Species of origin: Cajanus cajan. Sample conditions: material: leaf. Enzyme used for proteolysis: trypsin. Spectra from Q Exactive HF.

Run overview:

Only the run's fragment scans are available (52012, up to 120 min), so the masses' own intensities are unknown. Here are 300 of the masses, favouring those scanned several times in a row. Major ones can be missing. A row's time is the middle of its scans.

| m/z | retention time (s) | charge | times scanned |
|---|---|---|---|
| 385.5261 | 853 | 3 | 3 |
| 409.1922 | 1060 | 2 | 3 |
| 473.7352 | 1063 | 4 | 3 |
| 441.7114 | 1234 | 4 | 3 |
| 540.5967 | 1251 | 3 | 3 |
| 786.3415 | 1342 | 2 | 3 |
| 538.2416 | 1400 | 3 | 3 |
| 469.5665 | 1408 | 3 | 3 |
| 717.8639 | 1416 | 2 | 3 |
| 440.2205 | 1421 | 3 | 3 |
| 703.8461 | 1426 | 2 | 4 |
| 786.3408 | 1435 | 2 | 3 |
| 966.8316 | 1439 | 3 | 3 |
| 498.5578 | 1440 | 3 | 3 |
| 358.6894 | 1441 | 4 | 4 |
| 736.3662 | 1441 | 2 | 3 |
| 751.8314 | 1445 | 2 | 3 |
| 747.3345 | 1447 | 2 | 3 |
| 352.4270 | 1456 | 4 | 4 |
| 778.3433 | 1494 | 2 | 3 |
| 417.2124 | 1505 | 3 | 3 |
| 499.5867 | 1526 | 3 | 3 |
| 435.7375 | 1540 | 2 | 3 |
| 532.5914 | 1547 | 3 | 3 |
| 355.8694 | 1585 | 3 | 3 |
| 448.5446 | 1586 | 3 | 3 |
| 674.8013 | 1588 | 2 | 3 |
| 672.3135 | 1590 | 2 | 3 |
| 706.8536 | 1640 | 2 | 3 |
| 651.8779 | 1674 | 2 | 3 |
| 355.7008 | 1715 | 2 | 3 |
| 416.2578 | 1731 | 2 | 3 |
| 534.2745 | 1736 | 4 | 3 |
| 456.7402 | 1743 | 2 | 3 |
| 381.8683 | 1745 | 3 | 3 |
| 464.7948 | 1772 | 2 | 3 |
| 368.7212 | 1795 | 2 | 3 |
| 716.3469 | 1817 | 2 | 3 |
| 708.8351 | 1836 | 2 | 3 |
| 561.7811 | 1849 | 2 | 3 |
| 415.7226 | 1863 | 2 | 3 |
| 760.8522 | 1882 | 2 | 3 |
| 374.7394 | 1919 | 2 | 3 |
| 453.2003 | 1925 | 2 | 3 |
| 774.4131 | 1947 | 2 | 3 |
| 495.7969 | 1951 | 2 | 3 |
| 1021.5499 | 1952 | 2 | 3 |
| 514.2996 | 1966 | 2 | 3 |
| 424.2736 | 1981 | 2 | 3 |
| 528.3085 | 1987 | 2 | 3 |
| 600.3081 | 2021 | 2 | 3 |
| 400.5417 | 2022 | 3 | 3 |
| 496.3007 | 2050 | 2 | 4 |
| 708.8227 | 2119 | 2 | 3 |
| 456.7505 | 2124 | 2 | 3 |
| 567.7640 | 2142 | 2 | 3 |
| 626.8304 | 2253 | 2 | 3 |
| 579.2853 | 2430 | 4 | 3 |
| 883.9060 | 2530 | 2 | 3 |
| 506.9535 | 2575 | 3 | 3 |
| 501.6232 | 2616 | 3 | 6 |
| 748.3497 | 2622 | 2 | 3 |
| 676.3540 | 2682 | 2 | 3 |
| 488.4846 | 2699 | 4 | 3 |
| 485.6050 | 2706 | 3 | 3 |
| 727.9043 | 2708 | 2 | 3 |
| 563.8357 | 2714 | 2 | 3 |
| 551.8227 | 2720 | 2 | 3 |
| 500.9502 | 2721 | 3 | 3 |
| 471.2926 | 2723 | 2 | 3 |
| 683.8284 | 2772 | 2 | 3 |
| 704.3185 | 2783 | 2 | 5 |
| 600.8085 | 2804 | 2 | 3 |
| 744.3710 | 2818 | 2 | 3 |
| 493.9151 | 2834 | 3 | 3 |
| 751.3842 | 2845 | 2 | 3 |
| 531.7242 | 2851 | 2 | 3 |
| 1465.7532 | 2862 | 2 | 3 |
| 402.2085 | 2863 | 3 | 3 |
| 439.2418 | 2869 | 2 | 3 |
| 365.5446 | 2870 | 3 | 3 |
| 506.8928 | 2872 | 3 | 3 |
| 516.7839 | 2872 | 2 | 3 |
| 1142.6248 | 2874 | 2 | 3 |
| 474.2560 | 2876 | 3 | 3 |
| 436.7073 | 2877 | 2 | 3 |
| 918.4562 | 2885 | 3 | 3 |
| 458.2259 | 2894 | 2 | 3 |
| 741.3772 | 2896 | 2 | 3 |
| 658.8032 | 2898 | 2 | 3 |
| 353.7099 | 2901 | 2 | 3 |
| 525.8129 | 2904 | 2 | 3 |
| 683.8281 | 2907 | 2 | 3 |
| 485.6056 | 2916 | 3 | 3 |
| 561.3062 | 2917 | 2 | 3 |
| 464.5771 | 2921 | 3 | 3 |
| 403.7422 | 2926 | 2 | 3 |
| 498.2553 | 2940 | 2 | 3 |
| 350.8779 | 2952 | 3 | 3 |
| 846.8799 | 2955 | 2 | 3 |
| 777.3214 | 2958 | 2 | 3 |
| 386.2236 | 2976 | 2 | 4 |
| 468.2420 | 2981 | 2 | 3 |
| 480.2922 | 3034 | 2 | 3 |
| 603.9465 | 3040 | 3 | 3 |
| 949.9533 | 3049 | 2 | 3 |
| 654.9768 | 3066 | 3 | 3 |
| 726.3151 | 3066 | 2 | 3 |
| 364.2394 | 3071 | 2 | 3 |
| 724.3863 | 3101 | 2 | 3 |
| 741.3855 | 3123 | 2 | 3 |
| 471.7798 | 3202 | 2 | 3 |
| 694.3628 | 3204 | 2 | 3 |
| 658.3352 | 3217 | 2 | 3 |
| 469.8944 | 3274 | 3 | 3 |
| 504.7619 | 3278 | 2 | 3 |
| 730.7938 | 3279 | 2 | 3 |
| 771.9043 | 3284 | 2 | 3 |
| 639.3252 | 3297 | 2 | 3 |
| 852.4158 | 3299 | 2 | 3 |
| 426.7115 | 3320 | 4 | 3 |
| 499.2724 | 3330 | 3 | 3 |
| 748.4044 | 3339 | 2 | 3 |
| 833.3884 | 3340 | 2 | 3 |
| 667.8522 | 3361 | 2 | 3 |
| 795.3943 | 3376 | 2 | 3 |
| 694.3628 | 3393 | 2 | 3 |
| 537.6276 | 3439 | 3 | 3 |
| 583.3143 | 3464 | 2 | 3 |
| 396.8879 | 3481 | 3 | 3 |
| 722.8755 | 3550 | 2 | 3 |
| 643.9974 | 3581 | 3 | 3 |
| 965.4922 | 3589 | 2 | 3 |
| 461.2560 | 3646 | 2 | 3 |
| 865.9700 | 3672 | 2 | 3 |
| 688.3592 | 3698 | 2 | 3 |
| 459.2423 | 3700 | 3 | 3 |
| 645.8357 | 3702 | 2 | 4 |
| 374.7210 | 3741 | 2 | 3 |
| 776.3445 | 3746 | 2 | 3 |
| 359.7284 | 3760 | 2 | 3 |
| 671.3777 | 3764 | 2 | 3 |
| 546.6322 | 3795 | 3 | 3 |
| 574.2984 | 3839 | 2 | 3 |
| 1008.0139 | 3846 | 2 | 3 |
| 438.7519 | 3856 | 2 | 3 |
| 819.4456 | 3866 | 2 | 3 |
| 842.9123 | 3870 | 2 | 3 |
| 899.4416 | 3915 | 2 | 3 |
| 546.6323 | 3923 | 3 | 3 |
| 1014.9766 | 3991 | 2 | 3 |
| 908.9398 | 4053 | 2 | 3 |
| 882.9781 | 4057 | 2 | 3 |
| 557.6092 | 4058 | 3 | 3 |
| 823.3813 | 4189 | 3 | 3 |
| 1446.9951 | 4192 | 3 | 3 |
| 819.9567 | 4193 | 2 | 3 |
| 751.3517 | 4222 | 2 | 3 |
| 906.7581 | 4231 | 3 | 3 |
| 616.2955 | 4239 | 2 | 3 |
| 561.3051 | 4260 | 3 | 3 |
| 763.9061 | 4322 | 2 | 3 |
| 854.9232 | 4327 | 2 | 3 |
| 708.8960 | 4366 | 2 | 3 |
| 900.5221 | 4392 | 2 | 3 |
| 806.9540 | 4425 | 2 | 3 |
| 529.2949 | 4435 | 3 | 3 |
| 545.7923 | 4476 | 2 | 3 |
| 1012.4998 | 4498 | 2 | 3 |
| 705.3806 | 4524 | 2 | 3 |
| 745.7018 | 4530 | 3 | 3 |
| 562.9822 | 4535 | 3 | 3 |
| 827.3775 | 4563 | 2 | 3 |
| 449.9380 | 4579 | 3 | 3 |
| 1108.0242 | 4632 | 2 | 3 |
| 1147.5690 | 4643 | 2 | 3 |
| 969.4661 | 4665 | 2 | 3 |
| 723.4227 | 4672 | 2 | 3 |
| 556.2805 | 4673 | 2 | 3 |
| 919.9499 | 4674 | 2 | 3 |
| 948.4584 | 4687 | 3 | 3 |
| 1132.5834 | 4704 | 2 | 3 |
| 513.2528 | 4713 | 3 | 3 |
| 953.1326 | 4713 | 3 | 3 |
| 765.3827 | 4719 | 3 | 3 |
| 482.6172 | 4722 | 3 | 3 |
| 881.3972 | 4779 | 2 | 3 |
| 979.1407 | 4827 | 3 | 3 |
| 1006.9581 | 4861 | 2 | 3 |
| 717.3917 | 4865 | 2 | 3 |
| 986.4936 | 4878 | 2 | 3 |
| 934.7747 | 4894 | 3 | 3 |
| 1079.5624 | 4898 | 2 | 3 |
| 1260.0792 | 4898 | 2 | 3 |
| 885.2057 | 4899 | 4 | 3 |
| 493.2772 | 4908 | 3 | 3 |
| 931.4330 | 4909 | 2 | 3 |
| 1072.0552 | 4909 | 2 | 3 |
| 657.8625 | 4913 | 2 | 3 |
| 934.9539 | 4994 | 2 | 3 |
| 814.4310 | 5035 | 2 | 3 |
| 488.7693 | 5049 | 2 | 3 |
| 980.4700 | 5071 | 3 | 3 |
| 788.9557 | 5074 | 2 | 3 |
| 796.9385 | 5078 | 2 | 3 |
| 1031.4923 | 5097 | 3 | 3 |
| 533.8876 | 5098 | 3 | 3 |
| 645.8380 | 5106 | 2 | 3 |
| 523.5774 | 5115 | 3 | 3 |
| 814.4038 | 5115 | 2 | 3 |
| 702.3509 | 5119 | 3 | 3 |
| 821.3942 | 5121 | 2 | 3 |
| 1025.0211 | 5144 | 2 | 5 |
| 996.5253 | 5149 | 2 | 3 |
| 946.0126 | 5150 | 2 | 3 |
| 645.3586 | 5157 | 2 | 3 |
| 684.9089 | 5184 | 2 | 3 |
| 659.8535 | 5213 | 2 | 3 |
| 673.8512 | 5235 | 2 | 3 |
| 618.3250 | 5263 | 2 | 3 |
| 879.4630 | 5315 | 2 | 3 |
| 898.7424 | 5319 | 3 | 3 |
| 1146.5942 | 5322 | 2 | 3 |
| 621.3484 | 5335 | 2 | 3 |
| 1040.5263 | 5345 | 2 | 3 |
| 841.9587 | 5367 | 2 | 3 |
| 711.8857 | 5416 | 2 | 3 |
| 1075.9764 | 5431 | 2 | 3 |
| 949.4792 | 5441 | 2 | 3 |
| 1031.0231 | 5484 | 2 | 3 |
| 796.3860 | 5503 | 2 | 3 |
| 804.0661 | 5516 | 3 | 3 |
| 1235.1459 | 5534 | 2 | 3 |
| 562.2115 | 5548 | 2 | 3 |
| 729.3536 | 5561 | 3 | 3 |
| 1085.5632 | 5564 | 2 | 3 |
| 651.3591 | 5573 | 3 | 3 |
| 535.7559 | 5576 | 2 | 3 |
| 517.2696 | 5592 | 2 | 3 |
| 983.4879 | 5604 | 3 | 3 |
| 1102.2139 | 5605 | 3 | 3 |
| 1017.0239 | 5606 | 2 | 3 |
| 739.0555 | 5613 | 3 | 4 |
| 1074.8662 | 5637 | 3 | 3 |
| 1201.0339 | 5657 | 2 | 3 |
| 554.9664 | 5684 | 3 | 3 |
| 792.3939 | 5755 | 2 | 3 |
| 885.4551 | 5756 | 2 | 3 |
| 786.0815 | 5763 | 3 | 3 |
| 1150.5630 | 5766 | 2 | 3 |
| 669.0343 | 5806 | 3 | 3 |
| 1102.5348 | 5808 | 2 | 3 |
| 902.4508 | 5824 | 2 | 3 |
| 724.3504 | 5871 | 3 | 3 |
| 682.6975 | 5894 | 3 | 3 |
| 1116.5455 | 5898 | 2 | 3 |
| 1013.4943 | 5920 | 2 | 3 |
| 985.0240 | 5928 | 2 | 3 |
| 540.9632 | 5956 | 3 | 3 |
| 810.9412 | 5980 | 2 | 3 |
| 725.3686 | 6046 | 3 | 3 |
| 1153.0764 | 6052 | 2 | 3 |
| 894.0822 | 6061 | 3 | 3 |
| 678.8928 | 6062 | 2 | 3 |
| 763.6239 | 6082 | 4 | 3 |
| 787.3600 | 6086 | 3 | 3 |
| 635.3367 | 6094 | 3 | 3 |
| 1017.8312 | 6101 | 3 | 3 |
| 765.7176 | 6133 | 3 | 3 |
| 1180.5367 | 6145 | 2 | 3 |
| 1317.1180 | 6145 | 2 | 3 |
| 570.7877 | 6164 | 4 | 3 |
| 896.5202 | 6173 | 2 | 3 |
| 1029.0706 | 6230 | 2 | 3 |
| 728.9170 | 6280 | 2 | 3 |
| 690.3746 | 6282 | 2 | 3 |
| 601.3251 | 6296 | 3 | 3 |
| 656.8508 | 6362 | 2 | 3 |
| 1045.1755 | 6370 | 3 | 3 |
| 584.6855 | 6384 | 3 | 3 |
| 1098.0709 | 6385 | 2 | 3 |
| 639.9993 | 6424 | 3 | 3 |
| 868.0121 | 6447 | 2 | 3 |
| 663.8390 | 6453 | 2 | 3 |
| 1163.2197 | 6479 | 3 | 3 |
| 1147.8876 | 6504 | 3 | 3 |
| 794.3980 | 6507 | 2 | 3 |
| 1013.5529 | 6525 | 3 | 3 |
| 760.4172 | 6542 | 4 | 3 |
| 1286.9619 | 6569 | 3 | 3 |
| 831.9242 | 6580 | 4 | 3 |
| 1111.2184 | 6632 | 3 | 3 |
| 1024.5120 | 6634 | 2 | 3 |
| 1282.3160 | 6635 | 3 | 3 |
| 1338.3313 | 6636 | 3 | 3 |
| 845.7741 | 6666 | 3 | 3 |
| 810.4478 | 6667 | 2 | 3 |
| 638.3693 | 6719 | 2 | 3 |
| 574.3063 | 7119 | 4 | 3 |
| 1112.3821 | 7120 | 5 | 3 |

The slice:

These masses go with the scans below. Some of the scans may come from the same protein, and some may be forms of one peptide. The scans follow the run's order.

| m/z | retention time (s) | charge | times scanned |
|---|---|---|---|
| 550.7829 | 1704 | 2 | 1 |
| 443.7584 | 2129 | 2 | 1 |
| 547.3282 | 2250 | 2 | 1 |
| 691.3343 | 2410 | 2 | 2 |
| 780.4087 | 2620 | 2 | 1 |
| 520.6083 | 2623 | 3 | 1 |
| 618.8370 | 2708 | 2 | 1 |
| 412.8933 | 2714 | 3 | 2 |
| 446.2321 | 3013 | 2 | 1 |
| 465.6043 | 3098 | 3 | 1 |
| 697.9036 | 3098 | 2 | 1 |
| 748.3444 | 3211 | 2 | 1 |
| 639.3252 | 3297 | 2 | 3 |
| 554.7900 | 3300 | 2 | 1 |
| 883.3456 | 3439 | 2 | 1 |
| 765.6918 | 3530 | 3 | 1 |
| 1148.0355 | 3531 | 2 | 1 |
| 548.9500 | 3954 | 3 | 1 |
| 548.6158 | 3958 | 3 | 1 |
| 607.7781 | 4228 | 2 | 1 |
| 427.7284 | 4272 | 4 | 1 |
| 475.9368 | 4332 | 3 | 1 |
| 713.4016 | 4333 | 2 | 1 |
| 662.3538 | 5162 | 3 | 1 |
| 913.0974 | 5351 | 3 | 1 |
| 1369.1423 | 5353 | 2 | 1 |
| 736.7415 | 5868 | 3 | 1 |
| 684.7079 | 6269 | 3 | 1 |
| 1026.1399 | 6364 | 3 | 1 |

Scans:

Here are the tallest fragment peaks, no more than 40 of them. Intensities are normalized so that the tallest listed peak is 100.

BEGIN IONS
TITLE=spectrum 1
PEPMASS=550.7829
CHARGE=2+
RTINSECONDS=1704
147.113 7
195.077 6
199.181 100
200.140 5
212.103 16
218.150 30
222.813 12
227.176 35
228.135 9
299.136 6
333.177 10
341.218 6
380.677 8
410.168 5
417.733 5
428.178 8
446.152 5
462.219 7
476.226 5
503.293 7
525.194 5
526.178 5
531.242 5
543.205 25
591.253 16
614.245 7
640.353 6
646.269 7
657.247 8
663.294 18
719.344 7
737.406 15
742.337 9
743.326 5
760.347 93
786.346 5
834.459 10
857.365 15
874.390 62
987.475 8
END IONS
Fragment assignments: 147.113: y(1), 218.150: y(2), 333.177: y(3), 462.219: y(4), 663.294: y(6), 760.347: y(7), 380.677: y(7) 2+, 874.390: y(8), 987.475: y(9), 227.176: b(2), 341.218: b(3), 200.140: y(2)-H2O, 531.242: y(5)-H2O, 646.269: y(6)-NH3, 742.337: y(7)-H2O, 743.326: y(7)-NH3, 857.365: y(8)-NH3, 199.181: a(2), 212.103: int(NP), 228.135: int(IN), 299.136: int(PNS), 428.178: int(PNSE), 446.152: int(NSED), 543.205: int(PNSED), 614.245: int(PNSEDA)
Top candidate: IINPNSEDAK (confident, 99%)
From: 26S protease regulatory subunit 7 (KK1_034926, A0A151RME4)
Another precursor seems to contribute: FRGDDKPPPHLGASR (3+, m/z 550.62): 476.226: b(4), 503.293: y(5), 591.253: b(5), 640.353: y(6), 719.344: b(6), 737.406: y(7), 834.459: y(8)

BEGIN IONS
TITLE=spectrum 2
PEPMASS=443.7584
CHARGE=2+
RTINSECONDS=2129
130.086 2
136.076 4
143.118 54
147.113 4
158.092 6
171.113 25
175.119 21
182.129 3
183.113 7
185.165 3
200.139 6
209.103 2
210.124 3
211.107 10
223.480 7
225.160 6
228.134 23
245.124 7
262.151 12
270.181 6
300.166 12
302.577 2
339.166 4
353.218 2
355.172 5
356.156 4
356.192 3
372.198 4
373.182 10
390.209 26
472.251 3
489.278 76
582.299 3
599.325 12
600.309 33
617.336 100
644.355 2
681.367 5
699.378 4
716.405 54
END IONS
Fragment assignments: 175.119: y(1), 262.151: y(2), 390.209: y(3), 489.278: y(4), 617.336: y(5), 716.405: y(6), 171.113: b(2), 270.181: b(3), 158.092: y(1)-NH3, 245.124: y(2)-NH3, 372.198: y(3)-H2O, 373.182: y(3)-NH3, 472.251: y(4)-NH3, 599.325: y(5)-H2O, 600.309: y(5)-NH3, 300.166: y(5)-H2O 2+, 699.378: y(6)-NH3, 143.118: a(2), 200.139: int(VQ-CO), 228.134: int(VQ), 356.192: int(QVQ)
Top candidate: GLVQVQSR (confident, 99%)
From: Uncharacterized protein (KK1_018646, A0A151TAI6)

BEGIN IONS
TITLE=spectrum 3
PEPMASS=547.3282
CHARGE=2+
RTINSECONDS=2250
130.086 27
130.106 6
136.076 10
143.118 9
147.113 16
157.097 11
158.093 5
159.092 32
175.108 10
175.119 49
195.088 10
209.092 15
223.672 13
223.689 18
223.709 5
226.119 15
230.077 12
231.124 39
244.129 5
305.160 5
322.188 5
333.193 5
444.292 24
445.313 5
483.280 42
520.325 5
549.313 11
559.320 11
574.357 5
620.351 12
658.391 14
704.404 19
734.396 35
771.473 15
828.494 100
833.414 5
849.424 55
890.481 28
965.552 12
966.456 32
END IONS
Fragment assignments: 175.119: y(1), 444.292: y(4), 559.320: y(5), 658.391: y(6), 771.473: y(7), 828.494: y(8), 965.552: y(9), 483.280: y(9) 2+, 158.093: y(1)-NH3
Top candidate: KHGLVDAVVR (confident, 99%)
From: Uncharacterized protein (KK1_040950, A0A151R5T0)

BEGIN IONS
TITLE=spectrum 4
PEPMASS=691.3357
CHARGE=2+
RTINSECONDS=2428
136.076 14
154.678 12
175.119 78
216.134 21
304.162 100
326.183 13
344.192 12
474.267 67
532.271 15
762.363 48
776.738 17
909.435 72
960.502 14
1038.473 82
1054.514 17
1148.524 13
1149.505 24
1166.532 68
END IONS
Fragment assignments: 175.119: y(1), 304.162: y(2), 532.271: y(4), 762.363: y(6), 909.435: y(7), 1038.473: y(8), 1166.532: y(9), 216.134: b(2), 344.192: b(3), 1148.524: y(9)-H2O, 1149.505: y(9)-NH3, 326.183: b(3)-H2O
Top candidate: SKQEFTELDER (confident, 99%)
From: Uncharacterized protein (KK1_040950, A0A151R5T0)

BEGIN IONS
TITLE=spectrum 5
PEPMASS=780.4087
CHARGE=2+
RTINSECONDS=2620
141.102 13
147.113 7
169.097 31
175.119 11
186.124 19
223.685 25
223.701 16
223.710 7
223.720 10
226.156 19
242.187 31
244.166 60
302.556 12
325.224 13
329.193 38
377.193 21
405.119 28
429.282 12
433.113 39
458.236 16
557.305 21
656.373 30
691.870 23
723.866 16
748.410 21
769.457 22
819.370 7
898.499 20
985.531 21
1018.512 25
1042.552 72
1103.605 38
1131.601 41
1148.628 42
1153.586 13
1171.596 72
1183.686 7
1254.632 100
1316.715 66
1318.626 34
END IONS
Fragment assignments: 175.119: y(1), 329.193: y(3), 458.236: y(4), 557.305: y(5), 656.373: y(6), 769.457: y(7), 898.499: y(8), 985.531: y(9), 1042.552: y(10), 1171.596: y(11), 1318.626: y(12), 723.866: y(13) 2+, 242.187: b(2), 1153.586: y(11)-H2O, 1254.632: y(12)-CH4SO, 691.870: y(13)-CH4SO 2+, 325.224: b(3)-CH4SO, 748.410: prec-CH4SO 2+
Top candidate: LKM(+15.99)EGSEIVVEGPR (confident, 99%)
From: PGR5-like protein 1A, chloroplastic (KK1_002704, A0A151SNV3)

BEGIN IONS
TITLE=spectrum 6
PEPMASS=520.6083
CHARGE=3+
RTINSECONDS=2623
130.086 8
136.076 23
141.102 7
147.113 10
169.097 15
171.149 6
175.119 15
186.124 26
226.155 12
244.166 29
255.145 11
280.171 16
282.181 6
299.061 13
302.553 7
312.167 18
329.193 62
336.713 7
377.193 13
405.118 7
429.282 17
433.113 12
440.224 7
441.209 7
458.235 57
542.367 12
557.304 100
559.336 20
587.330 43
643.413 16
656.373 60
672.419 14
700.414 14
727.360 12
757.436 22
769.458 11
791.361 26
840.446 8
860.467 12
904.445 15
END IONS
The same neutral mass as scan 5, in a different charge state and at about the same time. Recurring here: scan 5's y(1), y(3), y(4), y(5), y(6) and y(7).
Fragment assignments: 175.119: y(1), 329.193: y(3), 458.235: y(4), 557.304: y(5), 656.373: y(6), 769.458: y(7), 791.361: b(7), 904.445: b(8), 255.145: y(2)-NH3, 312.167: y(3)-NH3, 440.224: y(4)-H2O, 441.209: y(4)-NH3, 727.360: b(7)-CH4SO, 840.446: b(8)-CH4SO
Top candidate: LKM(+15.99)EGSEIVVEGPR (fairly confident, 90%)
From: PGR5-like protein 1A, chloroplastic (KK1_002704, A0A151SNV3)

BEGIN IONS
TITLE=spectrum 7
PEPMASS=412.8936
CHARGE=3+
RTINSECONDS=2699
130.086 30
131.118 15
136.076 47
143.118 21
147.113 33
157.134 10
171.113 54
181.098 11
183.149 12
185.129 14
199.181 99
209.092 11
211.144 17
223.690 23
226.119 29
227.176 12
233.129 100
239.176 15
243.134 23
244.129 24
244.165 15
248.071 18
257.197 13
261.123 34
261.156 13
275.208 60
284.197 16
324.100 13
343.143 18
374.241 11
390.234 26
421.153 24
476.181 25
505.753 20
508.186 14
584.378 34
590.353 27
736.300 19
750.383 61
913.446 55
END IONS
Fragment assignments: 147.113: y(1), 275.208: y(2), 390.234: y(3), 590.353: y(5), 750.383: y(6), 913.446: y(7), 505.753: y(8) 2+, 227.176: b(2), 130.086: y(1)-NH3, 257.197: y(2)-H2O, 199.181: a(2), 183.149: int(LP-CO), 211.144: int(LP), 233.129: int(PY-CO), 244.129: int(DK), 248.071: int(C(+57.02)S), 261.123: int(PY), 324.100: int(YC(+57.02)), 421.153: int(PYC(+57.02)), 476.181: int(C(+57.02)SID), 508.186: int(PYC(+57.02)S), 736.300: int(PYC(+57.02)SID), 136.076: imm Y
Top candidate: ILPYC(+57.02)SIDKK (confident, 99%)
From: PGR5-like protein 1A, chloroplastic (KK1_002704, A0A151SNV3)

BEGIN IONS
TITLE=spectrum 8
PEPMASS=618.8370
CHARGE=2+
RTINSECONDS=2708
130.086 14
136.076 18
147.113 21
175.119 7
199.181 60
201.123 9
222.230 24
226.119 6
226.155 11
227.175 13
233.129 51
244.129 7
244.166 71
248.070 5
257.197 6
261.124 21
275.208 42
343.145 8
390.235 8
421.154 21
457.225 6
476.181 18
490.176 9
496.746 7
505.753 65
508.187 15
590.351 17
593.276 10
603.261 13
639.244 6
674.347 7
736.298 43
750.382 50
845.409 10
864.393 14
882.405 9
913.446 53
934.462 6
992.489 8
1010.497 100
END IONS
The same neutral mass as scan 7, at another charge and at about the same time. Shared peaks include that scan's b(2), y(1), y(2), y(3), y(5), y(6), y(7) and y(8) 2+.
Fragment assignments: 147.113: y(1), 275.208: y(2), 390.235: y(3), 590.351: y(5), 750.382: y(6), 913.446: y(7), 457.225: y(7) 2+, 1010.497: y(8), 505.753: y(8) 2+, 227.175: b(2), 130.086: y(1)-NH3, 257.197: y(2)-H2O, 992.489: y(8)-H2O, 496.746: y(8)-H2O 2+, 199.181: a(2), 201.123: int(SI), 233.129: int(PY-CO), 244.129: int(DK), 248.070: int(C(+57.02)S), 261.124: int(PY), 421.154: int(PYC(+57.02)), 476.181: int(C(+57.02)SID), 508.187: int(PYC(+57.02)S), 736.298: int(PYC(+57.02)SID), 136.076: imm Y
Top candidate: ILPYC(+57.02)SIDKK (confident, 99%)
From: PGR5-like protein 1A, chloroplastic (KK1_002704, A0A151SNV3)

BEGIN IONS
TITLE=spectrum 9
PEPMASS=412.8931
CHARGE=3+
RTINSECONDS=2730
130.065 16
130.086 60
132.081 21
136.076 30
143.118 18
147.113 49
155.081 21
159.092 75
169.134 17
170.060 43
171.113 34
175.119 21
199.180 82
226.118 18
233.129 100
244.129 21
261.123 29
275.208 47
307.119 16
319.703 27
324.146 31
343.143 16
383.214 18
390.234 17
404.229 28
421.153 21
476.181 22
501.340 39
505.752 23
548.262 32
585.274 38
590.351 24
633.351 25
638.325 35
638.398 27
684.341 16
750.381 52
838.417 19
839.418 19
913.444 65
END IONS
Same precursor as scan 7. Shared peaks include scan 7's y(1), y(2), y(3), y(5), y(6), y(7) and y(8) 2+.
Fragment assignments: 147.113: y(1), 275.208: y(2), 390.234: y(3), 590.351: y(5), 750.381: y(6), 913.444: y(7), 505.752: y(8) 2+, 130.086: y(1)-NH3, 199.180: a(2), 421.153: int(PYC(+57.02)), 476.181: int(C(+57.02)SID), 136.076: imm Y
Top candidate: ILPYC(+57.02)SIDKK (confident, 99%)
From: PGR5-like protein 1A, chloroplastic (KK1_002704, A0A151SNV3)

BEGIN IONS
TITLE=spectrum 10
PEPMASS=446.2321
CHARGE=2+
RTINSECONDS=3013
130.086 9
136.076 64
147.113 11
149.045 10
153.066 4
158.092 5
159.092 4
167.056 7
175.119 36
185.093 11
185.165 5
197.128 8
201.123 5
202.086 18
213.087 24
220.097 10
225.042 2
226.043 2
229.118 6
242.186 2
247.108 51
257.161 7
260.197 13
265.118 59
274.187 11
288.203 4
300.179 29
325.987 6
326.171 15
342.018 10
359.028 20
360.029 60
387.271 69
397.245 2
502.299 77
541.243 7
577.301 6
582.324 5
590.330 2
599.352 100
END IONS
Fragment assignments: 175.119: y(1), 274.187: y(2), 387.271: y(3), 502.299: y(4), 599.352: y(5), 300.179: y(5) 2+, 158.092: y(1)-NH3, 257.161: y(2)-NH3, 582.324: y(5)-NH3, 265.118: a(2), 185.093: int(PD-CO), 201.123: int(DL-CO), 213.087: int(PD), 229.118: int(DL), 326.171: int(PDL), 136.076: imm Y
Top candidate: EYPDLVR (confident, 99%)
From: Uncharacterized protein (KK1_018646, A0A151TAI6)

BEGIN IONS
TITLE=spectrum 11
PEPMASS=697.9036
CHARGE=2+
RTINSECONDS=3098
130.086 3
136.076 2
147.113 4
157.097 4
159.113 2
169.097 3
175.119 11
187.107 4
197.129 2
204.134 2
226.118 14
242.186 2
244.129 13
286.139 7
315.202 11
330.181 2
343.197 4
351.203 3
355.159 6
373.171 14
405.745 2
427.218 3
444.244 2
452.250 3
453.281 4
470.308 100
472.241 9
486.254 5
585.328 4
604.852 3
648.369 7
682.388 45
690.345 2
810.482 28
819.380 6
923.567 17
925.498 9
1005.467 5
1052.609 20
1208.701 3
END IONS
Fragment assignments: 175.119: y(1), 470.308: y(4), 682.388: y(6), 923.567: y(8), 1052.609: y(9), 1208.701: y(11), 604.852: y(11) 2+, 648.369: y(12) 2+, 187.107: b(2), 244.129: b(3), 343.197: b(4), 472.241: b(5), 585.328: b(6), 925.498: b(9), 453.281: y(4)-NH3, 169.097: b(2)-H2O, 226.118: b(3)-H2O, 159.113: a(2), 315.202: a(4), 444.244: a(5), 157.097: int(GV), 197.129: int(PV), 242.186: int(IK), 286.139: int(GVE), 373.171: int(SGVE)
Top candidate: VSGVEIKPDPVVR (confident, 99%)
From: Phosphatidylglycerol/phosphatidylinositol transfer protein (KK1_034933, A0A151RM68)

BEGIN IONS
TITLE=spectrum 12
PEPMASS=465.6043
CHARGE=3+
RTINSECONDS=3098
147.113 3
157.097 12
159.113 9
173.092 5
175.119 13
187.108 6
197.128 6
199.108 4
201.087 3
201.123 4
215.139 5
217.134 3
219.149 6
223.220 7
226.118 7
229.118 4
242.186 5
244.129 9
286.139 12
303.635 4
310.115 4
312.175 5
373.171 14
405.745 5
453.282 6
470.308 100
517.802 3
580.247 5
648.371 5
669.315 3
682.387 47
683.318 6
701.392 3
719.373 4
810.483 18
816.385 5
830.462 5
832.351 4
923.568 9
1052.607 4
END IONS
Same neutral mass as scan 11, at another charge and at about the same time. Recurring here: scan 11's b(2), b(3), y(1), y(4), y(6), y(8), y(9) and y(12) 2+.
Fragment assignments: 175.119: y(1), 470.308: y(4), 682.387: y(6), 923.568: y(8), 1052.607: y(9), 648.371: y(12) 2+, 187.108: b(2), 244.129: b(3), 453.282: y(4)-NH3, 517.802: y(9)-H2O 2+, 226.118: b(3)-H2O, 159.113: a(2), 157.097: int(GV), 197.128: int(PV), 201.123: int(VE-CO), 229.118: int(VE), 242.186: int(IK), 286.139: int(GVE), 373.171: int(SGVE)
Top candidate: VSGVEIKPDPVVR (confident, 99%)
From: Phosphatidylglycerol/phosphatidylinositol transfer protein (KK1_034933, A0A151RM68)

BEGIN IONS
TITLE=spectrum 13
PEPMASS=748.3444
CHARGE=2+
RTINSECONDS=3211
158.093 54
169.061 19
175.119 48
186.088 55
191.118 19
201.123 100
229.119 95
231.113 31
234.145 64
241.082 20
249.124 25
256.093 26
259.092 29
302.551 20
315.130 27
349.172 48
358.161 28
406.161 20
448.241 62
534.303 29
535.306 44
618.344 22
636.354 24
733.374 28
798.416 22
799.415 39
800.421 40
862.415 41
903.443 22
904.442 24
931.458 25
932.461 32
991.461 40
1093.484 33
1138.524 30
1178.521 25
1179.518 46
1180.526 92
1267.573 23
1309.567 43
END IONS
Fragment assignments: 234.145: y(2), 349.172: y(3), 448.241: y(4), 618.344: y(6), 733.374: y(7), 862.415: y(8), 991.461: y(9), 1138.524: y(10), 1267.573: y(11), 229.119: b(2), 358.161: b(3), 201.123: a(2), 406.161: int(EEF)
Top candidate: VEEFEEDAVVDSK (confident, 99%)
From: PGR5-like protein 1A, chloroplastic (KK1_002704, A0A151SNV3)

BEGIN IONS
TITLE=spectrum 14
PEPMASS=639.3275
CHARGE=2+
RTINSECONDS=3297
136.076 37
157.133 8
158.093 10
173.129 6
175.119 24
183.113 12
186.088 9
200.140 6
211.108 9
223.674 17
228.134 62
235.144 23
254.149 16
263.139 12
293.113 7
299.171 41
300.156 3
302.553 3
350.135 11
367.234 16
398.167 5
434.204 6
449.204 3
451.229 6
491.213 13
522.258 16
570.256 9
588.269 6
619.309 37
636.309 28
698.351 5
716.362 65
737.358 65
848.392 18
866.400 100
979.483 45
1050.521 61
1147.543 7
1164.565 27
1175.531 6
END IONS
Fragment assignments: 175.119: y(1), 451.229: y(3), 636.309: y(5), 737.358: y(6), 866.400: y(7), 979.483: y(8), 1050.521: y(9), 1164.565: y(10), 228.134: b(2), 299.171: b(3), 158.093: y(1)-NH3, 434.204: y(3)-NH3, 848.392: y(7)-H2O, 1147.543: y(10)-NH3, 211.108: b(2)-NH3, 200.140: a(2), 186.088: int(NA)
Top candidate: INALETGQFER (confident, 99%)
From: Uncharacterized protein (KK1_018646, A0A151TAI6)
Another precursor seems to contribute: VYEGIPPPYDK (2+, m/z 639.32): 263.139: b(2), 449.204: b(4), 522.258: y(4), 619.309: y(5), 716.362: y(6)

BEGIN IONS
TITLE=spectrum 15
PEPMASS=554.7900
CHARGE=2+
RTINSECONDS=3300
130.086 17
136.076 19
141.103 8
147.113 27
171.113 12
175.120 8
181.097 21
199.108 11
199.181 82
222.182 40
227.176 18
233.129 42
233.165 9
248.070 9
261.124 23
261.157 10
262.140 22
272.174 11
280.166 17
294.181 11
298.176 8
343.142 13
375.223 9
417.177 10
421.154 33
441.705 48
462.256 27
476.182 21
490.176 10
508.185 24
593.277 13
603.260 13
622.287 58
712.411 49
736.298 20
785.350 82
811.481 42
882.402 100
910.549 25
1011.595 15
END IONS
Relative to scan 9, the neutral mass is about 128.09 Da lighter. Recurring here: that scan's y(1). Moved by the same mass, divided by the ion's charge: scan 9's y(3) to 262.140 (y(2) here), y(5) to 462.256 (y(4) here), y(6) to 622.287 (y(5) here), y(7) to 785.350 (y(6) here), y(8) 2+ to 441.705 (y(7) 2+ here).
Fragment assignments: 147.113: y(1), 262.140: y(2), 375.223: y(3), 462.256: y(4), 622.287: y(5), 785.350: y(6), 882.402: y(7), 441.705: y(7) 2+, 227.176: b(2), 130.086: y(1)-NH3, 199.181: a(2), 233.129: int(PY-CO), 248.070: int(C(+57.02)S), 261.124: int(PY), 421.154: int(PYC(+57.02)), 476.182: int(C(+57.02)SID), 508.185: int(PYC(+57.02)S), 736.298: int(PYC(+57.02)SID), 136.076: imm Y
Top candidate: ILPYC(+57.02)SIDK (confident, 99%)
From: PGR5-like protein 1A, chloroplastic (KK1_002704, A0A151SNV3)

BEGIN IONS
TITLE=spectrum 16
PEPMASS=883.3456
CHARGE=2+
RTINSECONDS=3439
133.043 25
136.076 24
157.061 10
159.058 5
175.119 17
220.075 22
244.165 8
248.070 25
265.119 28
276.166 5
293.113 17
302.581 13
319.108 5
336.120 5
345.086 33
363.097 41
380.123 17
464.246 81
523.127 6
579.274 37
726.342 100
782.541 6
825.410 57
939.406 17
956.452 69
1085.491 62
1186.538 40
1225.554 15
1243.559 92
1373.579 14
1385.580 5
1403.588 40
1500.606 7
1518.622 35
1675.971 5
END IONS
Fragment assignments: 175.119: y(1), 276.166: y(2), 464.246: y(4), 579.274: y(5), 726.342: y(6), 825.410: y(7), 956.452: y(8), 1085.491: y(9), 1186.538: y(10), 1243.559: y(11), 1403.588: y(12), 1518.622: y(13), 248.070: b(2), 363.097: b(3), 523.127: b(4), 1225.554: y(11)-H2O, 1385.580: y(12)-H2O, 1500.606: y(13)-H2O, 345.086: b(3)-H2O, 133.043: a(1), 220.075: a(2), 319.108: int(C(+57.02)GT)
Top candidate: C(+57.02)SDC(+57.02)GTEMVFDSTTR (confident, 99%)
From: PGR5-like protein 1A, chloroplastic (KK1_002704, A0A151SNV3)

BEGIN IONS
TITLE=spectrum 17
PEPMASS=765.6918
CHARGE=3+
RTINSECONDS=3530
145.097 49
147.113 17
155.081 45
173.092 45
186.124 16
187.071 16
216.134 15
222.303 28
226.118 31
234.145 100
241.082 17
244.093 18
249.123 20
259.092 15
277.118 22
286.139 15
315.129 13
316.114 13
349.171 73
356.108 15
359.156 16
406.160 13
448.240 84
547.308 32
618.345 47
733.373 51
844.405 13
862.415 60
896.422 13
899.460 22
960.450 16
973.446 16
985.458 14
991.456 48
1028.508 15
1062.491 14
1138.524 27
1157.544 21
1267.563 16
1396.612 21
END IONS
Relative to scan 13, this peptide measures about 799.38 Da heavier. Recurring here: that scan's y(3), y(4), y(6), y(7), y(8), y(9), y(10) and y(11). Moved by the same mass: that scan's b(2) to 1028.508 (b(10) here), b(3) to 1157.544 (b(11) here).
Fragment assignments: 147.113: y(1), 234.145: y(2), 349.171: y(3), 448.240: y(4), 547.308: y(5), 618.345: y(6), 733.373: y(7), 862.415: y(8), 991.456: y(9), 1138.524: y(10), 1267.563: y(11), 1396.612: y(12), 173.092: b(2), 359.156: b(4), 899.460: b(9), 1028.508: b(10), 1157.544: b(11), 844.405: y(8)-H2O, 973.446: y(9)-H2O, 896.422: y(16)-NH3 2+, 960.450: y(17)-NH3 2+, 155.081: b(2)-H2O, 226.118: b(3)-H2O, 145.097: a(2), 216.134: a(3), 186.124: int(GK), 187.071: int(AD), 241.082: int(EE-H2O), 244.093: int(DQ), 249.123: int(EF-CO), 259.092: int(EE), 277.118: int(EF), 286.139: int(DAV), 315.129: int(ADQ), 316.114: int(EDA), 406.160: int(EEF)
Top candidate: ATADQQGKVEEFEEDAVVDSK (confident, 99%)
From: PGR5-like protein 1A, chloroplastic (KK1_002704, A0A151SNV3)

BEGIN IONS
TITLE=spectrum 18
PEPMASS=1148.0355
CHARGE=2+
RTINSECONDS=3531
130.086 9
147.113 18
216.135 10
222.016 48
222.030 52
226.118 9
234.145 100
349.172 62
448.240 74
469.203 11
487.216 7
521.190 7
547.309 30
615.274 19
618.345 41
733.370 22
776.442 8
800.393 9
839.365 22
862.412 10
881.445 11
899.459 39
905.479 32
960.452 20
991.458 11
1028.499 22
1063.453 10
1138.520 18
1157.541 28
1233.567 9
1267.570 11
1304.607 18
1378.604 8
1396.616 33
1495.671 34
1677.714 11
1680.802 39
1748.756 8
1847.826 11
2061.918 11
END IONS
The same neutral mass as scan 17, in a different charge state and at about the same time. Shared peaks include that scan's y(5), y(6), y(7), y(8), y(9), y(10), y(11) and y(12).
Fragment assignments: 147.113: y(1), 234.145: y(2), 349.172: y(3), 448.240: y(4), 547.309: y(5), 618.345: y(6), 733.370: y(7), 862.412: y(8), 991.458: y(9), 1138.520: y(10), 1267.570: y(11), 1396.616: y(12), 1495.671: y(13), 1680.802: y(15), 487.216: b(5), 615.274: b(6), 800.393: b(8), 899.459: b(9), 1028.499: b(10), 1157.541: b(11), 1304.607: b(12), 1677.714: b(15), 839.365: b(15) 2+, 1748.756: b(16), 1847.826: b(17), 2061.918: b(19), 130.086: y(1)-NH3, 1378.604: y(12)-H2O, 960.452: y(17)-NH3 2+, 226.118: b(3)-H2O, 469.203: b(5)-H2O, 881.445: b(9)-H2O, 216.135: a(3), 521.190: int(FEED)
Top candidate: ATADQQGKVEEFEEDAVVDSK (confident, 99%)
From: PGR5-like protein 1A, chloroplastic (KK1_002704, A0A151SNV3)

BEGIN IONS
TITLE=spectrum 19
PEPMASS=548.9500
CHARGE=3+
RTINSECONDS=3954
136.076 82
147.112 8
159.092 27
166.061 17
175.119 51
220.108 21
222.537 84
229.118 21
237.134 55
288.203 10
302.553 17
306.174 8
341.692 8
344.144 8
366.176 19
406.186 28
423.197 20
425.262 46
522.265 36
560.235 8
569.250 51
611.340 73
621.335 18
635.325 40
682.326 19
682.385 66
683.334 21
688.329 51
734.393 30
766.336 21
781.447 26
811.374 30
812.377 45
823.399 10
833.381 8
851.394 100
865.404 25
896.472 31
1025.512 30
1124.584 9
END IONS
Fragment assignments: 175.119: y(1), 406.186: y(3), 569.250: y(4), 811.374: y(6), 635.325: b(6), 734.393: b(7), 136.076: imm Y, 812.377: y(6) iso1
Top candidate: NQLHAAVVELYC(+57.02)AR picked at isotope +1 (confident, 99%)
From: Uncharacterized protein (KK1_018646, A0A151TAI6)

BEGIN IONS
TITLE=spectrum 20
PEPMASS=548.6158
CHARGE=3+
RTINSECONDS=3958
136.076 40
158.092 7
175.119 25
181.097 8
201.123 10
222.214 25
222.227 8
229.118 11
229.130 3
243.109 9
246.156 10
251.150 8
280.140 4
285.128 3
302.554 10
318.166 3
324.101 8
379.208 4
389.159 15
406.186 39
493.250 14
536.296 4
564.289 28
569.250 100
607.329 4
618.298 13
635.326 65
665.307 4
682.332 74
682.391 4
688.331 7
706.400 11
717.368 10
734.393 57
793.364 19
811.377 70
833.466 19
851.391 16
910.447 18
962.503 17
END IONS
Fragment assignments: 175.119: y(1), 246.156: y(2), 406.186: y(3), 569.250: y(4), 285.128: y(4) 2+, 682.332: y(5), 811.377: y(6), 910.447: y(7), 243.109: b(2), 493.250: b(4), 564.289: b(5), 635.326: b(6), 318.166: b(6) 2+, 734.393: b(7), 833.466: b(8), 962.503: b(9), 158.092: y(1)-NH3, 229.130: y(2)-NH3, 389.159: y(3)-NH3, 665.307: y(5)-NH3, 793.364: y(6)-H2O, 618.298: b(6)-NH3, 717.368: b(7)-NH3, 536.296: a(5), 607.329: a(6), 706.400: a(7), 201.123: int(VE-CO), 229.118: int(VE), 251.150: int(LH), 280.140: int(HAA), 324.101: int(YC(+57.02)), 379.208: int(QLH), 136.076: imm Y
Top candidate: NQLHAAVVELYC(+57.02)AR (confident, 99%)
From: Uncharacterized protein (KK1_018646, A0A151TAI6)

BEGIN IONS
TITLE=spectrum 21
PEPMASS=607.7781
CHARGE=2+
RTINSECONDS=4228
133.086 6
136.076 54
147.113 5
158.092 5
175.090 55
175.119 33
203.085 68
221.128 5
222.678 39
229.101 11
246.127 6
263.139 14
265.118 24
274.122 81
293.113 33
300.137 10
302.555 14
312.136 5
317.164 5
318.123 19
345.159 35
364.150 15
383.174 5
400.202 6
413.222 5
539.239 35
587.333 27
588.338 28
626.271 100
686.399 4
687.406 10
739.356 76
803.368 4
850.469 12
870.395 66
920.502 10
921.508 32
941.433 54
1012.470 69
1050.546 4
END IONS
Fragment assignments: 175.119: y(1), 539.239: y(4), 626.271: y(5), 739.356: y(6), 870.395: y(7), 941.433: y(8), 1012.470: y(9), 203.085: b(2), 274.122: b(3), 345.159: b(4), 158.092: y(1)-NH3, 318.123: y(2)-NH3, 175.090: a(2), 246.127: a(3), 317.164: a(4)
Top candidate: AMAAMISGFC(+57.02)R (confident, 99%)
From: Uncharacterized protein (KK1_018646, A0A151TAI6)

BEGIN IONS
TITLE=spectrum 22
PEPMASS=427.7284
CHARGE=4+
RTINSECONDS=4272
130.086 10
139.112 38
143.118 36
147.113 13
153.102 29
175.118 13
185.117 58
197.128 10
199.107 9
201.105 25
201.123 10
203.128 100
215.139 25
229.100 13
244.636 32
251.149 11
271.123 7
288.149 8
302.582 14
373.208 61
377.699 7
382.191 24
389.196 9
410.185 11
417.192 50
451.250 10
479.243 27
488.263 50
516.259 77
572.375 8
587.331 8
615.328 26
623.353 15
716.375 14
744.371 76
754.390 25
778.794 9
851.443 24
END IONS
Fragment assignments: 147.113: y(1), 373.208: y(3), 623.353: y(5), 754.390: y(6), 377.699: y(6) 2+, 851.443: y(7), 288.149: b(2), 417.192: b(3), 516.259: b(4), 615.328: b(5), 744.371: b(6), 130.086: y(1)-NH3, 271.123: b(2)-NH3, 389.196: a(3), 488.263: a(4), 587.331: a(5), 716.375: a(6), 201.105: int(PM-CO), 229.100: int(PM), 251.149: int(LH), 382.191: int(MLH), 479.243: int(PMLH)
Top candidate: MREVVELPMLHPEK (confident, 99%)
From: 26S protease regulatory subunit 7 (KK1_034926, A0A151RME4)

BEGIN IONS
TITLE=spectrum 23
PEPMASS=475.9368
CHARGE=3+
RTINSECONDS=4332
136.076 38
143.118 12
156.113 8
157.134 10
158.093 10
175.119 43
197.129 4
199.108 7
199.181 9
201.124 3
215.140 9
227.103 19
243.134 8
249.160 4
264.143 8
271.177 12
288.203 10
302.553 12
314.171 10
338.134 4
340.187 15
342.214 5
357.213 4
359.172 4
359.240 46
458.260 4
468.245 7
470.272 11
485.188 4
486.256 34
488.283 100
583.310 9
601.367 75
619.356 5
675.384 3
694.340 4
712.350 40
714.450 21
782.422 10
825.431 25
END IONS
Fragment assignments: 175.119: y(1), 288.203: y(2), 359.240: y(3), 488.283: y(4), 601.367: y(5), 714.450: y(6), 357.213: b(3), 486.256: b(4), 583.310: b(5), 712.350: b(6), 825.431: b(7), 158.093: y(1)-NH3, 271.177: y(2)-NH3, 342.214: y(3)-NH3, 470.272: y(4)-H2O, 340.187: b(3)-NH3, 468.245: b(4)-H2O, 694.340: b(6)-H2O, 458.260: a(4), 199.108: int(EP-CO), 215.140: int(EL-CO), 227.103: int(EP), 243.134: int(EL), 314.171: int(LEA), 485.188: int(EEPE)
Top candidate: KVEEPELLEAIR (confident, 99%)
From: ACT domain-containing protein ACR (KK1_000065, A0A151SGR0)

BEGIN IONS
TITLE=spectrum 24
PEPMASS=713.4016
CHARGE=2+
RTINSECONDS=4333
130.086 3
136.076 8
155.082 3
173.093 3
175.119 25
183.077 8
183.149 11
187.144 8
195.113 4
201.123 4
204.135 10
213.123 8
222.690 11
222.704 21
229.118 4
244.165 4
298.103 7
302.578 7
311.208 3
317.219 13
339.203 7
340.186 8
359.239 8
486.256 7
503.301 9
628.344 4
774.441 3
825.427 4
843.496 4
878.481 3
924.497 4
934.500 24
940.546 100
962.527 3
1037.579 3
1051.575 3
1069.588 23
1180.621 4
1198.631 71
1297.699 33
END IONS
The same neutral mass as scan 23, at another charge and at about the same time. Shared peaks include that scan's b(4), b(7), y(1) and y(3).
Fragment assignments: 175.119: y(1), 359.239: y(3), 843.496: y(7), 940.546: y(8), 1069.588: y(9), 1198.631: y(10), 1297.699: y(11), 486.256: b(4), 825.427: b(7), 1051.575: y(9)-H2O, 1180.621: y(10)-H2O, 339.203: b(3)-H2O, 340.186: b(3)-NH3, 201.123: int(VE-CO), 229.118: int(VE)
Top candidate: KVEEPELLEAIR (confident, 99%)
From: ACT domain-containing protein ACR (KK1_000065, A0A151SGR0)

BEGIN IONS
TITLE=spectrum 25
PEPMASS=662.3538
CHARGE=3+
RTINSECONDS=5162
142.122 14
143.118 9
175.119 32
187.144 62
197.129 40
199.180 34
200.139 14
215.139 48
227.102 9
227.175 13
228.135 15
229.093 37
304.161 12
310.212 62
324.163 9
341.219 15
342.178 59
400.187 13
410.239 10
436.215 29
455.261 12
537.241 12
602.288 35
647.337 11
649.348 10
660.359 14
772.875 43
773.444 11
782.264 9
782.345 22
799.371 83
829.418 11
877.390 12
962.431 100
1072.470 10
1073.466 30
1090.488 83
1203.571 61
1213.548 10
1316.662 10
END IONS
Fragment assignments: 175.119: y(1), 436.215: y(4), 799.371: y(7), 400.187: y(7) 2+, 962.431: y(8), 1090.488: y(9), 1203.571: y(10), 602.288: y(10) 2+, 1316.662: y(11), 772.875: y(13) 2+, 829.418: y(14) 2+, 215.139: b(2), 782.345: y(7)-NH3, 1072.470: y(9)-H2O, 1073.466: y(9)-NH3, 537.241: y(9)-NH3 2+, 197.129: b(2)-H2O, 310.212: b(3)-H2O, 187.144: a(2), 199.180: int(II-CO), 200.139: int(IN-CO), 227.102: int(PE), 227.175: int(II), 228.135: int(IN), 229.093: int(NN), 341.219: int(IIN), 342.178: int(INN), 455.261: int(IINN)
Top candidate: LTIINNLLQYHPESSSR (confident, 99%)
From: ACT domain-containing protein ACR (KK1_000065, A0A151SGR0)
Another precursor seems to contribute: RIWFGIATAHDFESHDDITEER (4+, m/z 662.06): 304.161: y(2), 647.337: y(5), 660.359: b(5), 773.444: b(6), 877.390: y(7)

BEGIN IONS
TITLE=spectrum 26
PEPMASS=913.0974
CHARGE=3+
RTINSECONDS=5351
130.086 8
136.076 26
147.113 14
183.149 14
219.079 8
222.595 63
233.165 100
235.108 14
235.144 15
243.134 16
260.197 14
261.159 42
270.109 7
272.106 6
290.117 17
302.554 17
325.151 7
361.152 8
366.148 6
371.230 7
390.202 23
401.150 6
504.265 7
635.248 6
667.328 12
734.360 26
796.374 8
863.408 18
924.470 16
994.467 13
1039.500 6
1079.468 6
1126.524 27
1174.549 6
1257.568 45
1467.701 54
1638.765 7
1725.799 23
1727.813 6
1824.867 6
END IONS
Fragment assignments: 147.113: y(1), 260.197: y(2), 504.265: y(4), 667.328: y(5), 796.374: y(6), 924.470: y(7), 1039.500: y(8), 1126.524: y(9), 1257.568: y(10), 1467.701: y(12), 734.360: y(12) 2+, 1638.765: y(14), 1725.799: y(15), 863.408: y(15) 2+, 1824.867: y(16), 994.467: y(17) 2+, 1174.549: y(21) 2+, 261.159: b(2), 390.202: b(3), 130.086: y(1)-NH3, 371.230: y(3)-H2O, 233.165: a(2), 219.079: int(SM), 235.108: int(AY), 243.134: int(LE), 272.106: int(ASM-H2O), 290.117: int(ASM), 361.152: int(ASMA), 366.148: int(MAY), 136.076: imm Y
Top candidate: FLEASMAYVSGNPIMSDKEYDELK (confident, 99%)
From: PGR5-like protein 1A, chloroplastic (KK1_002704, A0A151SNV3)

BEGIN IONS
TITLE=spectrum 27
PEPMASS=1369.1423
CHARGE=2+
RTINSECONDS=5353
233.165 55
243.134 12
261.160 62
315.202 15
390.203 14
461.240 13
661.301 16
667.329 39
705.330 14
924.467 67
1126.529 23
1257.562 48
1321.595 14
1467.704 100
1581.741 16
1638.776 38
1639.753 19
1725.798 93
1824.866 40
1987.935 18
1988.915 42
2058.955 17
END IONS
The same neutral mass as scan 26, at another charge and at about the same time. The peaks in common include scan 26's y(5), y(7), y(9), y(10), y(12), y(14), y(15) and y(16).
Fragment assignments: 667.329: y(5), 924.467: y(7), 1126.529: y(9), 1257.562: y(10), 1467.704: y(12), 1581.741: y(13), 1638.776: y(14), 1725.798: y(15), 1824.866: y(16), 1987.935: y(17), 2058.955: y(18), 261.160: b(2), 390.203: b(3), 461.240: b(4), 661.301: b(6)-H2O, 233.165: a(2), 243.134: int(LE)
Top candidate: FLEASMAYVSGNPIMSDKEYDELK (confident, 99%)
From: PGR5-like protein 1A, chloroplastic (KK1_002704, A0A151SNV3)

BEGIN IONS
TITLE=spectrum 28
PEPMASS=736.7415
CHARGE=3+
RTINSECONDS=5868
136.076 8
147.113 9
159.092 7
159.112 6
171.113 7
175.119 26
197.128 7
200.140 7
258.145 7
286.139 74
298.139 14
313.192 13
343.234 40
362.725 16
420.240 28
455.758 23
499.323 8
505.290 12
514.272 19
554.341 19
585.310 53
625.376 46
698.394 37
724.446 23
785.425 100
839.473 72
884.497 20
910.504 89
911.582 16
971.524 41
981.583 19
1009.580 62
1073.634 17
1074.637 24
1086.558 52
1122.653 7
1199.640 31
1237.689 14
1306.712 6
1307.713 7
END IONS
Fragment assignments: 175.119: y(1), 514.272: y(4), 585.310: y(5), 698.394: y(6), 785.425: y(7), 884.497: y(8), 971.524: y(9), 1086.558: y(10), 1199.640: y(11), 554.341: b(5), 625.376: b(6), 313.192: b(6) 2+, 724.446: b(7), 362.725: b(7) 2+, 839.473: b(8), 420.240: b(8) 2+, 910.504: b(9), 455.758: b(9) 2+, 1009.580: b(10), 505.290: b(10) 2+, 1122.653: b(11), 1237.689: b(12), 1306.712: b(13)-H2O, 981.583: a(10), 171.113: int(VA), 286.139: int(AVD), 1307.713: b(13)-H2O iso1
Top candidate: RLANVAVDAVLDSVSIATTHR (confident, 99%)
From: Uncharacterized protein (KK1_018646, A0A151TAI6)

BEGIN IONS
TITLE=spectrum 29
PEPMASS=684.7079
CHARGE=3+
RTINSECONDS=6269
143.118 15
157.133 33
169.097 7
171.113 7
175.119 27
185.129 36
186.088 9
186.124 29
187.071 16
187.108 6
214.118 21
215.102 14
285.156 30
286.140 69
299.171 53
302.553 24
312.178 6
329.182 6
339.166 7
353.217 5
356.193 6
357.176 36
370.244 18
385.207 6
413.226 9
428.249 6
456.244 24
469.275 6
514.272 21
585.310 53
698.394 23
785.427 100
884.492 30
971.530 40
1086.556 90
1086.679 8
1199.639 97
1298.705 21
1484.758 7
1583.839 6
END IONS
Compared with scan 28, the neutral mass is about 156.10 Da lighter. Shared peaks include scan 28's y(4), y(5), y(6), y(7), y(8), y(9), y(10) and y(11). Shifted by that mass: that scan's b(6) to 469.275 (b(5) here).
Fragment assignments: 175.119: y(1), 312.178: y(2), 413.226: y(3), 514.272: y(4), 585.310: y(5), 698.394: y(6), 785.427: y(7), 884.492: y(8), 971.530: y(9), 1086.556: y(10), 1199.639: y(11), 1298.705: y(12), 1484.758: y(14), 1583.839: y(15), 185.129: b(2), 299.171: b(3), 469.275: b(5), 157.133: a(2), 143.118: int(VA-CO), 169.097: int(SV-H2O), 171.113: int(VA), 186.088: int(AN), 186.124: int(NV-CO), 187.071: int(DA), 187.108: int(SV), 214.118: int(NV), 215.102: int(VD), 285.156: int(ANV), 286.140: int(AVD), 356.193: int(ANVA), 357.176: int(AVDA), 385.207: int(VAVD)
Top candidate: LANVAVDAVLDSVSIATTHR (confident, 99%)
From: Uncharacterized protein (KK1_018646, A0A151TAI6)

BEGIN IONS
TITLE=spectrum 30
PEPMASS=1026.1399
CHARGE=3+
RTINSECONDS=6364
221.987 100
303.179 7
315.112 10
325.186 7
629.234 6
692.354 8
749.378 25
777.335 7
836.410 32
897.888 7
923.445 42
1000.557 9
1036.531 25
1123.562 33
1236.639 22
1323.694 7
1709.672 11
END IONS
Fragment assignments: 692.354: y(7), 749.378: y(8), 836.410: y(9), 923.445: y(10), 1036.531: y(11), 1123.562: y(12), 1236.639: y(13), 315.112: b(3), 1709.672: b(16)-H2O
Top candidate: GPC(+57.02)PNC(+57.02)GTENTSFFGTILSISSGGSTNSVK (fairly confident, 90%)
From: PGR5-like protein 1A, chloroplastic (KK1_002704, A0A151SNV3)

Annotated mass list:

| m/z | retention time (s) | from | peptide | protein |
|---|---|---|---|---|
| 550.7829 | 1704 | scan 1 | IINPNSEDAK | 26S protease regulatory subunit 7 (A0A151RME4) |
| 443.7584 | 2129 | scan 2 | GLVQVQSR | Uncharacterized protein (A0A151TAI6) |
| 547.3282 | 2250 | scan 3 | KHGLVDAVVR | Uncharacterized protein (A0A151R5T0) |
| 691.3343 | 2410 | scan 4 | SKQEFTELDER | Uncharacterized protein (A0A151R5T0) |
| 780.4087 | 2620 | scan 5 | LKM(+15.99)EGSEIVVEGPR | PGR5-like protein 1A, chloroplastic (A0A151SNV3) |
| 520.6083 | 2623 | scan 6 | LKM(+15.99)EGSEIVVEGPR | PGR5-like protein 1A, chloroplastic (A0A151SNV3) |
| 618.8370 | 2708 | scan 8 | ILPYC(+57.02)SIDKK | PGR5-like protein 1A, chloroplastic (A0A151SNV3) |
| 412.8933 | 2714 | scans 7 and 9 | ILPYC(+57.02)SIDKK | PGR5-like protein 1A, chloroplastic (A0A151SNV3) |
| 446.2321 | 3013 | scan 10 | EYPDLVR | Uncharacterized protein (A0A151TAI6) |
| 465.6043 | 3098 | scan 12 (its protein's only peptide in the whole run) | VSGVEIKPDPVVR | Phosphatidylglycerol/phosphatidylinositol transfer protein (A0A151RM68) (rests on one peptide) |
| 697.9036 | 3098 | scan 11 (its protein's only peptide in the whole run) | VSGVEIKPDPVVR | Phosphatidylglycerol/phosphatidylinositol transfer protein (A0A151RM68) (rests on one peptide) |
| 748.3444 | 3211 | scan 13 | VEEFEEDAVVDSK | PGR5-like protein 1A, chloroplastic (A0A151SNV3) |
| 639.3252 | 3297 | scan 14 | INALETGQFER | Uncharacterized protein (A0A151TAI6) |
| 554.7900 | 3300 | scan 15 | ILPYC(+57.02)SIDK | PGR5-like protein 1A, chloroplastic (A0A151SNV3) |
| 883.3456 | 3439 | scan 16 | C(+57.02)SDC(+57.02)GTEMVFDSTTR | PGR5-like protein 1A, chloroplastic (A0A151SNV3) |
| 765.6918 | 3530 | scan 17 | ATADQQGKVEEFEEDAVVDSK | PGR5-like protein 1A, chloroplastic (A0A151SNV3) |
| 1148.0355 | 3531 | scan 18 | ATADQQGKVEEFEEDAVVDSK | PGR5-like protein 1A, chloroplastic (A0A151SNV3) |
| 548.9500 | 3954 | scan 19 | NQLHAAVVELYC(+57.02)AR picked at isotope +1 | Uncharacterized protein (A0A151TAI6) |
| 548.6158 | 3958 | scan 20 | NQLHAAVVELYC(+57.02)AR | Uncharacterized protein (A0A151TAI6) |
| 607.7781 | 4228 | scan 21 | AMAAMISGFC(+57.02)R | Uncharacterized protein (A0A151TAI6) |
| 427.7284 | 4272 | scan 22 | MREVVELPMLHPEK | 26S protease regulatory subunit 7 (A0A151RME4) |
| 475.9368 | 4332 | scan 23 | KVEEPELLEAIR | ACT domain-containing protein ACR (A0A151SGR0) |
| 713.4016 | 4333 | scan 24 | KVEEPELLEAIR | ACT domain-containing protein ACR (A0A151SGR0) |
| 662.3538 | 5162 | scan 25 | LTIINNLLQYHPESSSR | ACT domain-containing protein ACR (A0A151SGR0) |
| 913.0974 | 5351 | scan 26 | FLEASMAYVSGNPIMSDKEYDELK | PGR5-like protein 1A, chloroplastic (A0A151SNV3) |
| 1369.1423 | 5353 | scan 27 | FLEASMAYVSGNPIMSDKEYDELK | PGR5-like protein 1A, chloroplastic (A0A151SNV3) |
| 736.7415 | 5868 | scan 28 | RLANVAVDAVLDSVSIATTHR | Uncharacterized protein (A0A151TAI6) |
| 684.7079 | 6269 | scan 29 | LANVAVDAVLDSVSIATTHR | Uncharacterized protein (A0A151TAI6) |
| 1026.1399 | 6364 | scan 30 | GPC(+57.02)PNC(+57.02)GTENTSFFGTILSISSGGSTNSVK | PGR5-like protein 1A, chloroplastic (A0A151SNV3) |

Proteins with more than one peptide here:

- Scans 1 and 22: 2 peptides of 26S protease regulatory subunit 7 (KK1_034926, A0A151RME4). These scans cover residues 94-103 and 180-193 of its 426 residues.
- Scans 2, 10, 14, 19, 20, 21, 28 and 29: 7 peptides of Uncharacterized protein (KK1_018646, A0A151TAI6). These scans cover residues 71-91, 110-116, 162-172, 197-210, 324-331 and 394-404 of its 431 residues.
- Scans 3 and 4: 2 peptides of Uncharacterized protein (KK1_040950, A0A151R5T0). These scans cover residues 55-65 and 181-190 of its 311 residues.
- Scans 5, 6, 7, 8, 9, 13, 15, 16, 17, 18, 26, 27 and 30: 8 peptides of PGR5-like protein 1A, chloroplastic (KK1_002704, A0A151SNV3). These scans cover residues 57-87, 143-166, 169-182 and 259-303 of its 313 residues.
- Scans 23, 24 and 25: 2 peptides of ACT domain-containing protein ACR (KK1_000065, A0A151SGR0). These scans cover residues 150-178 of its 290 residues.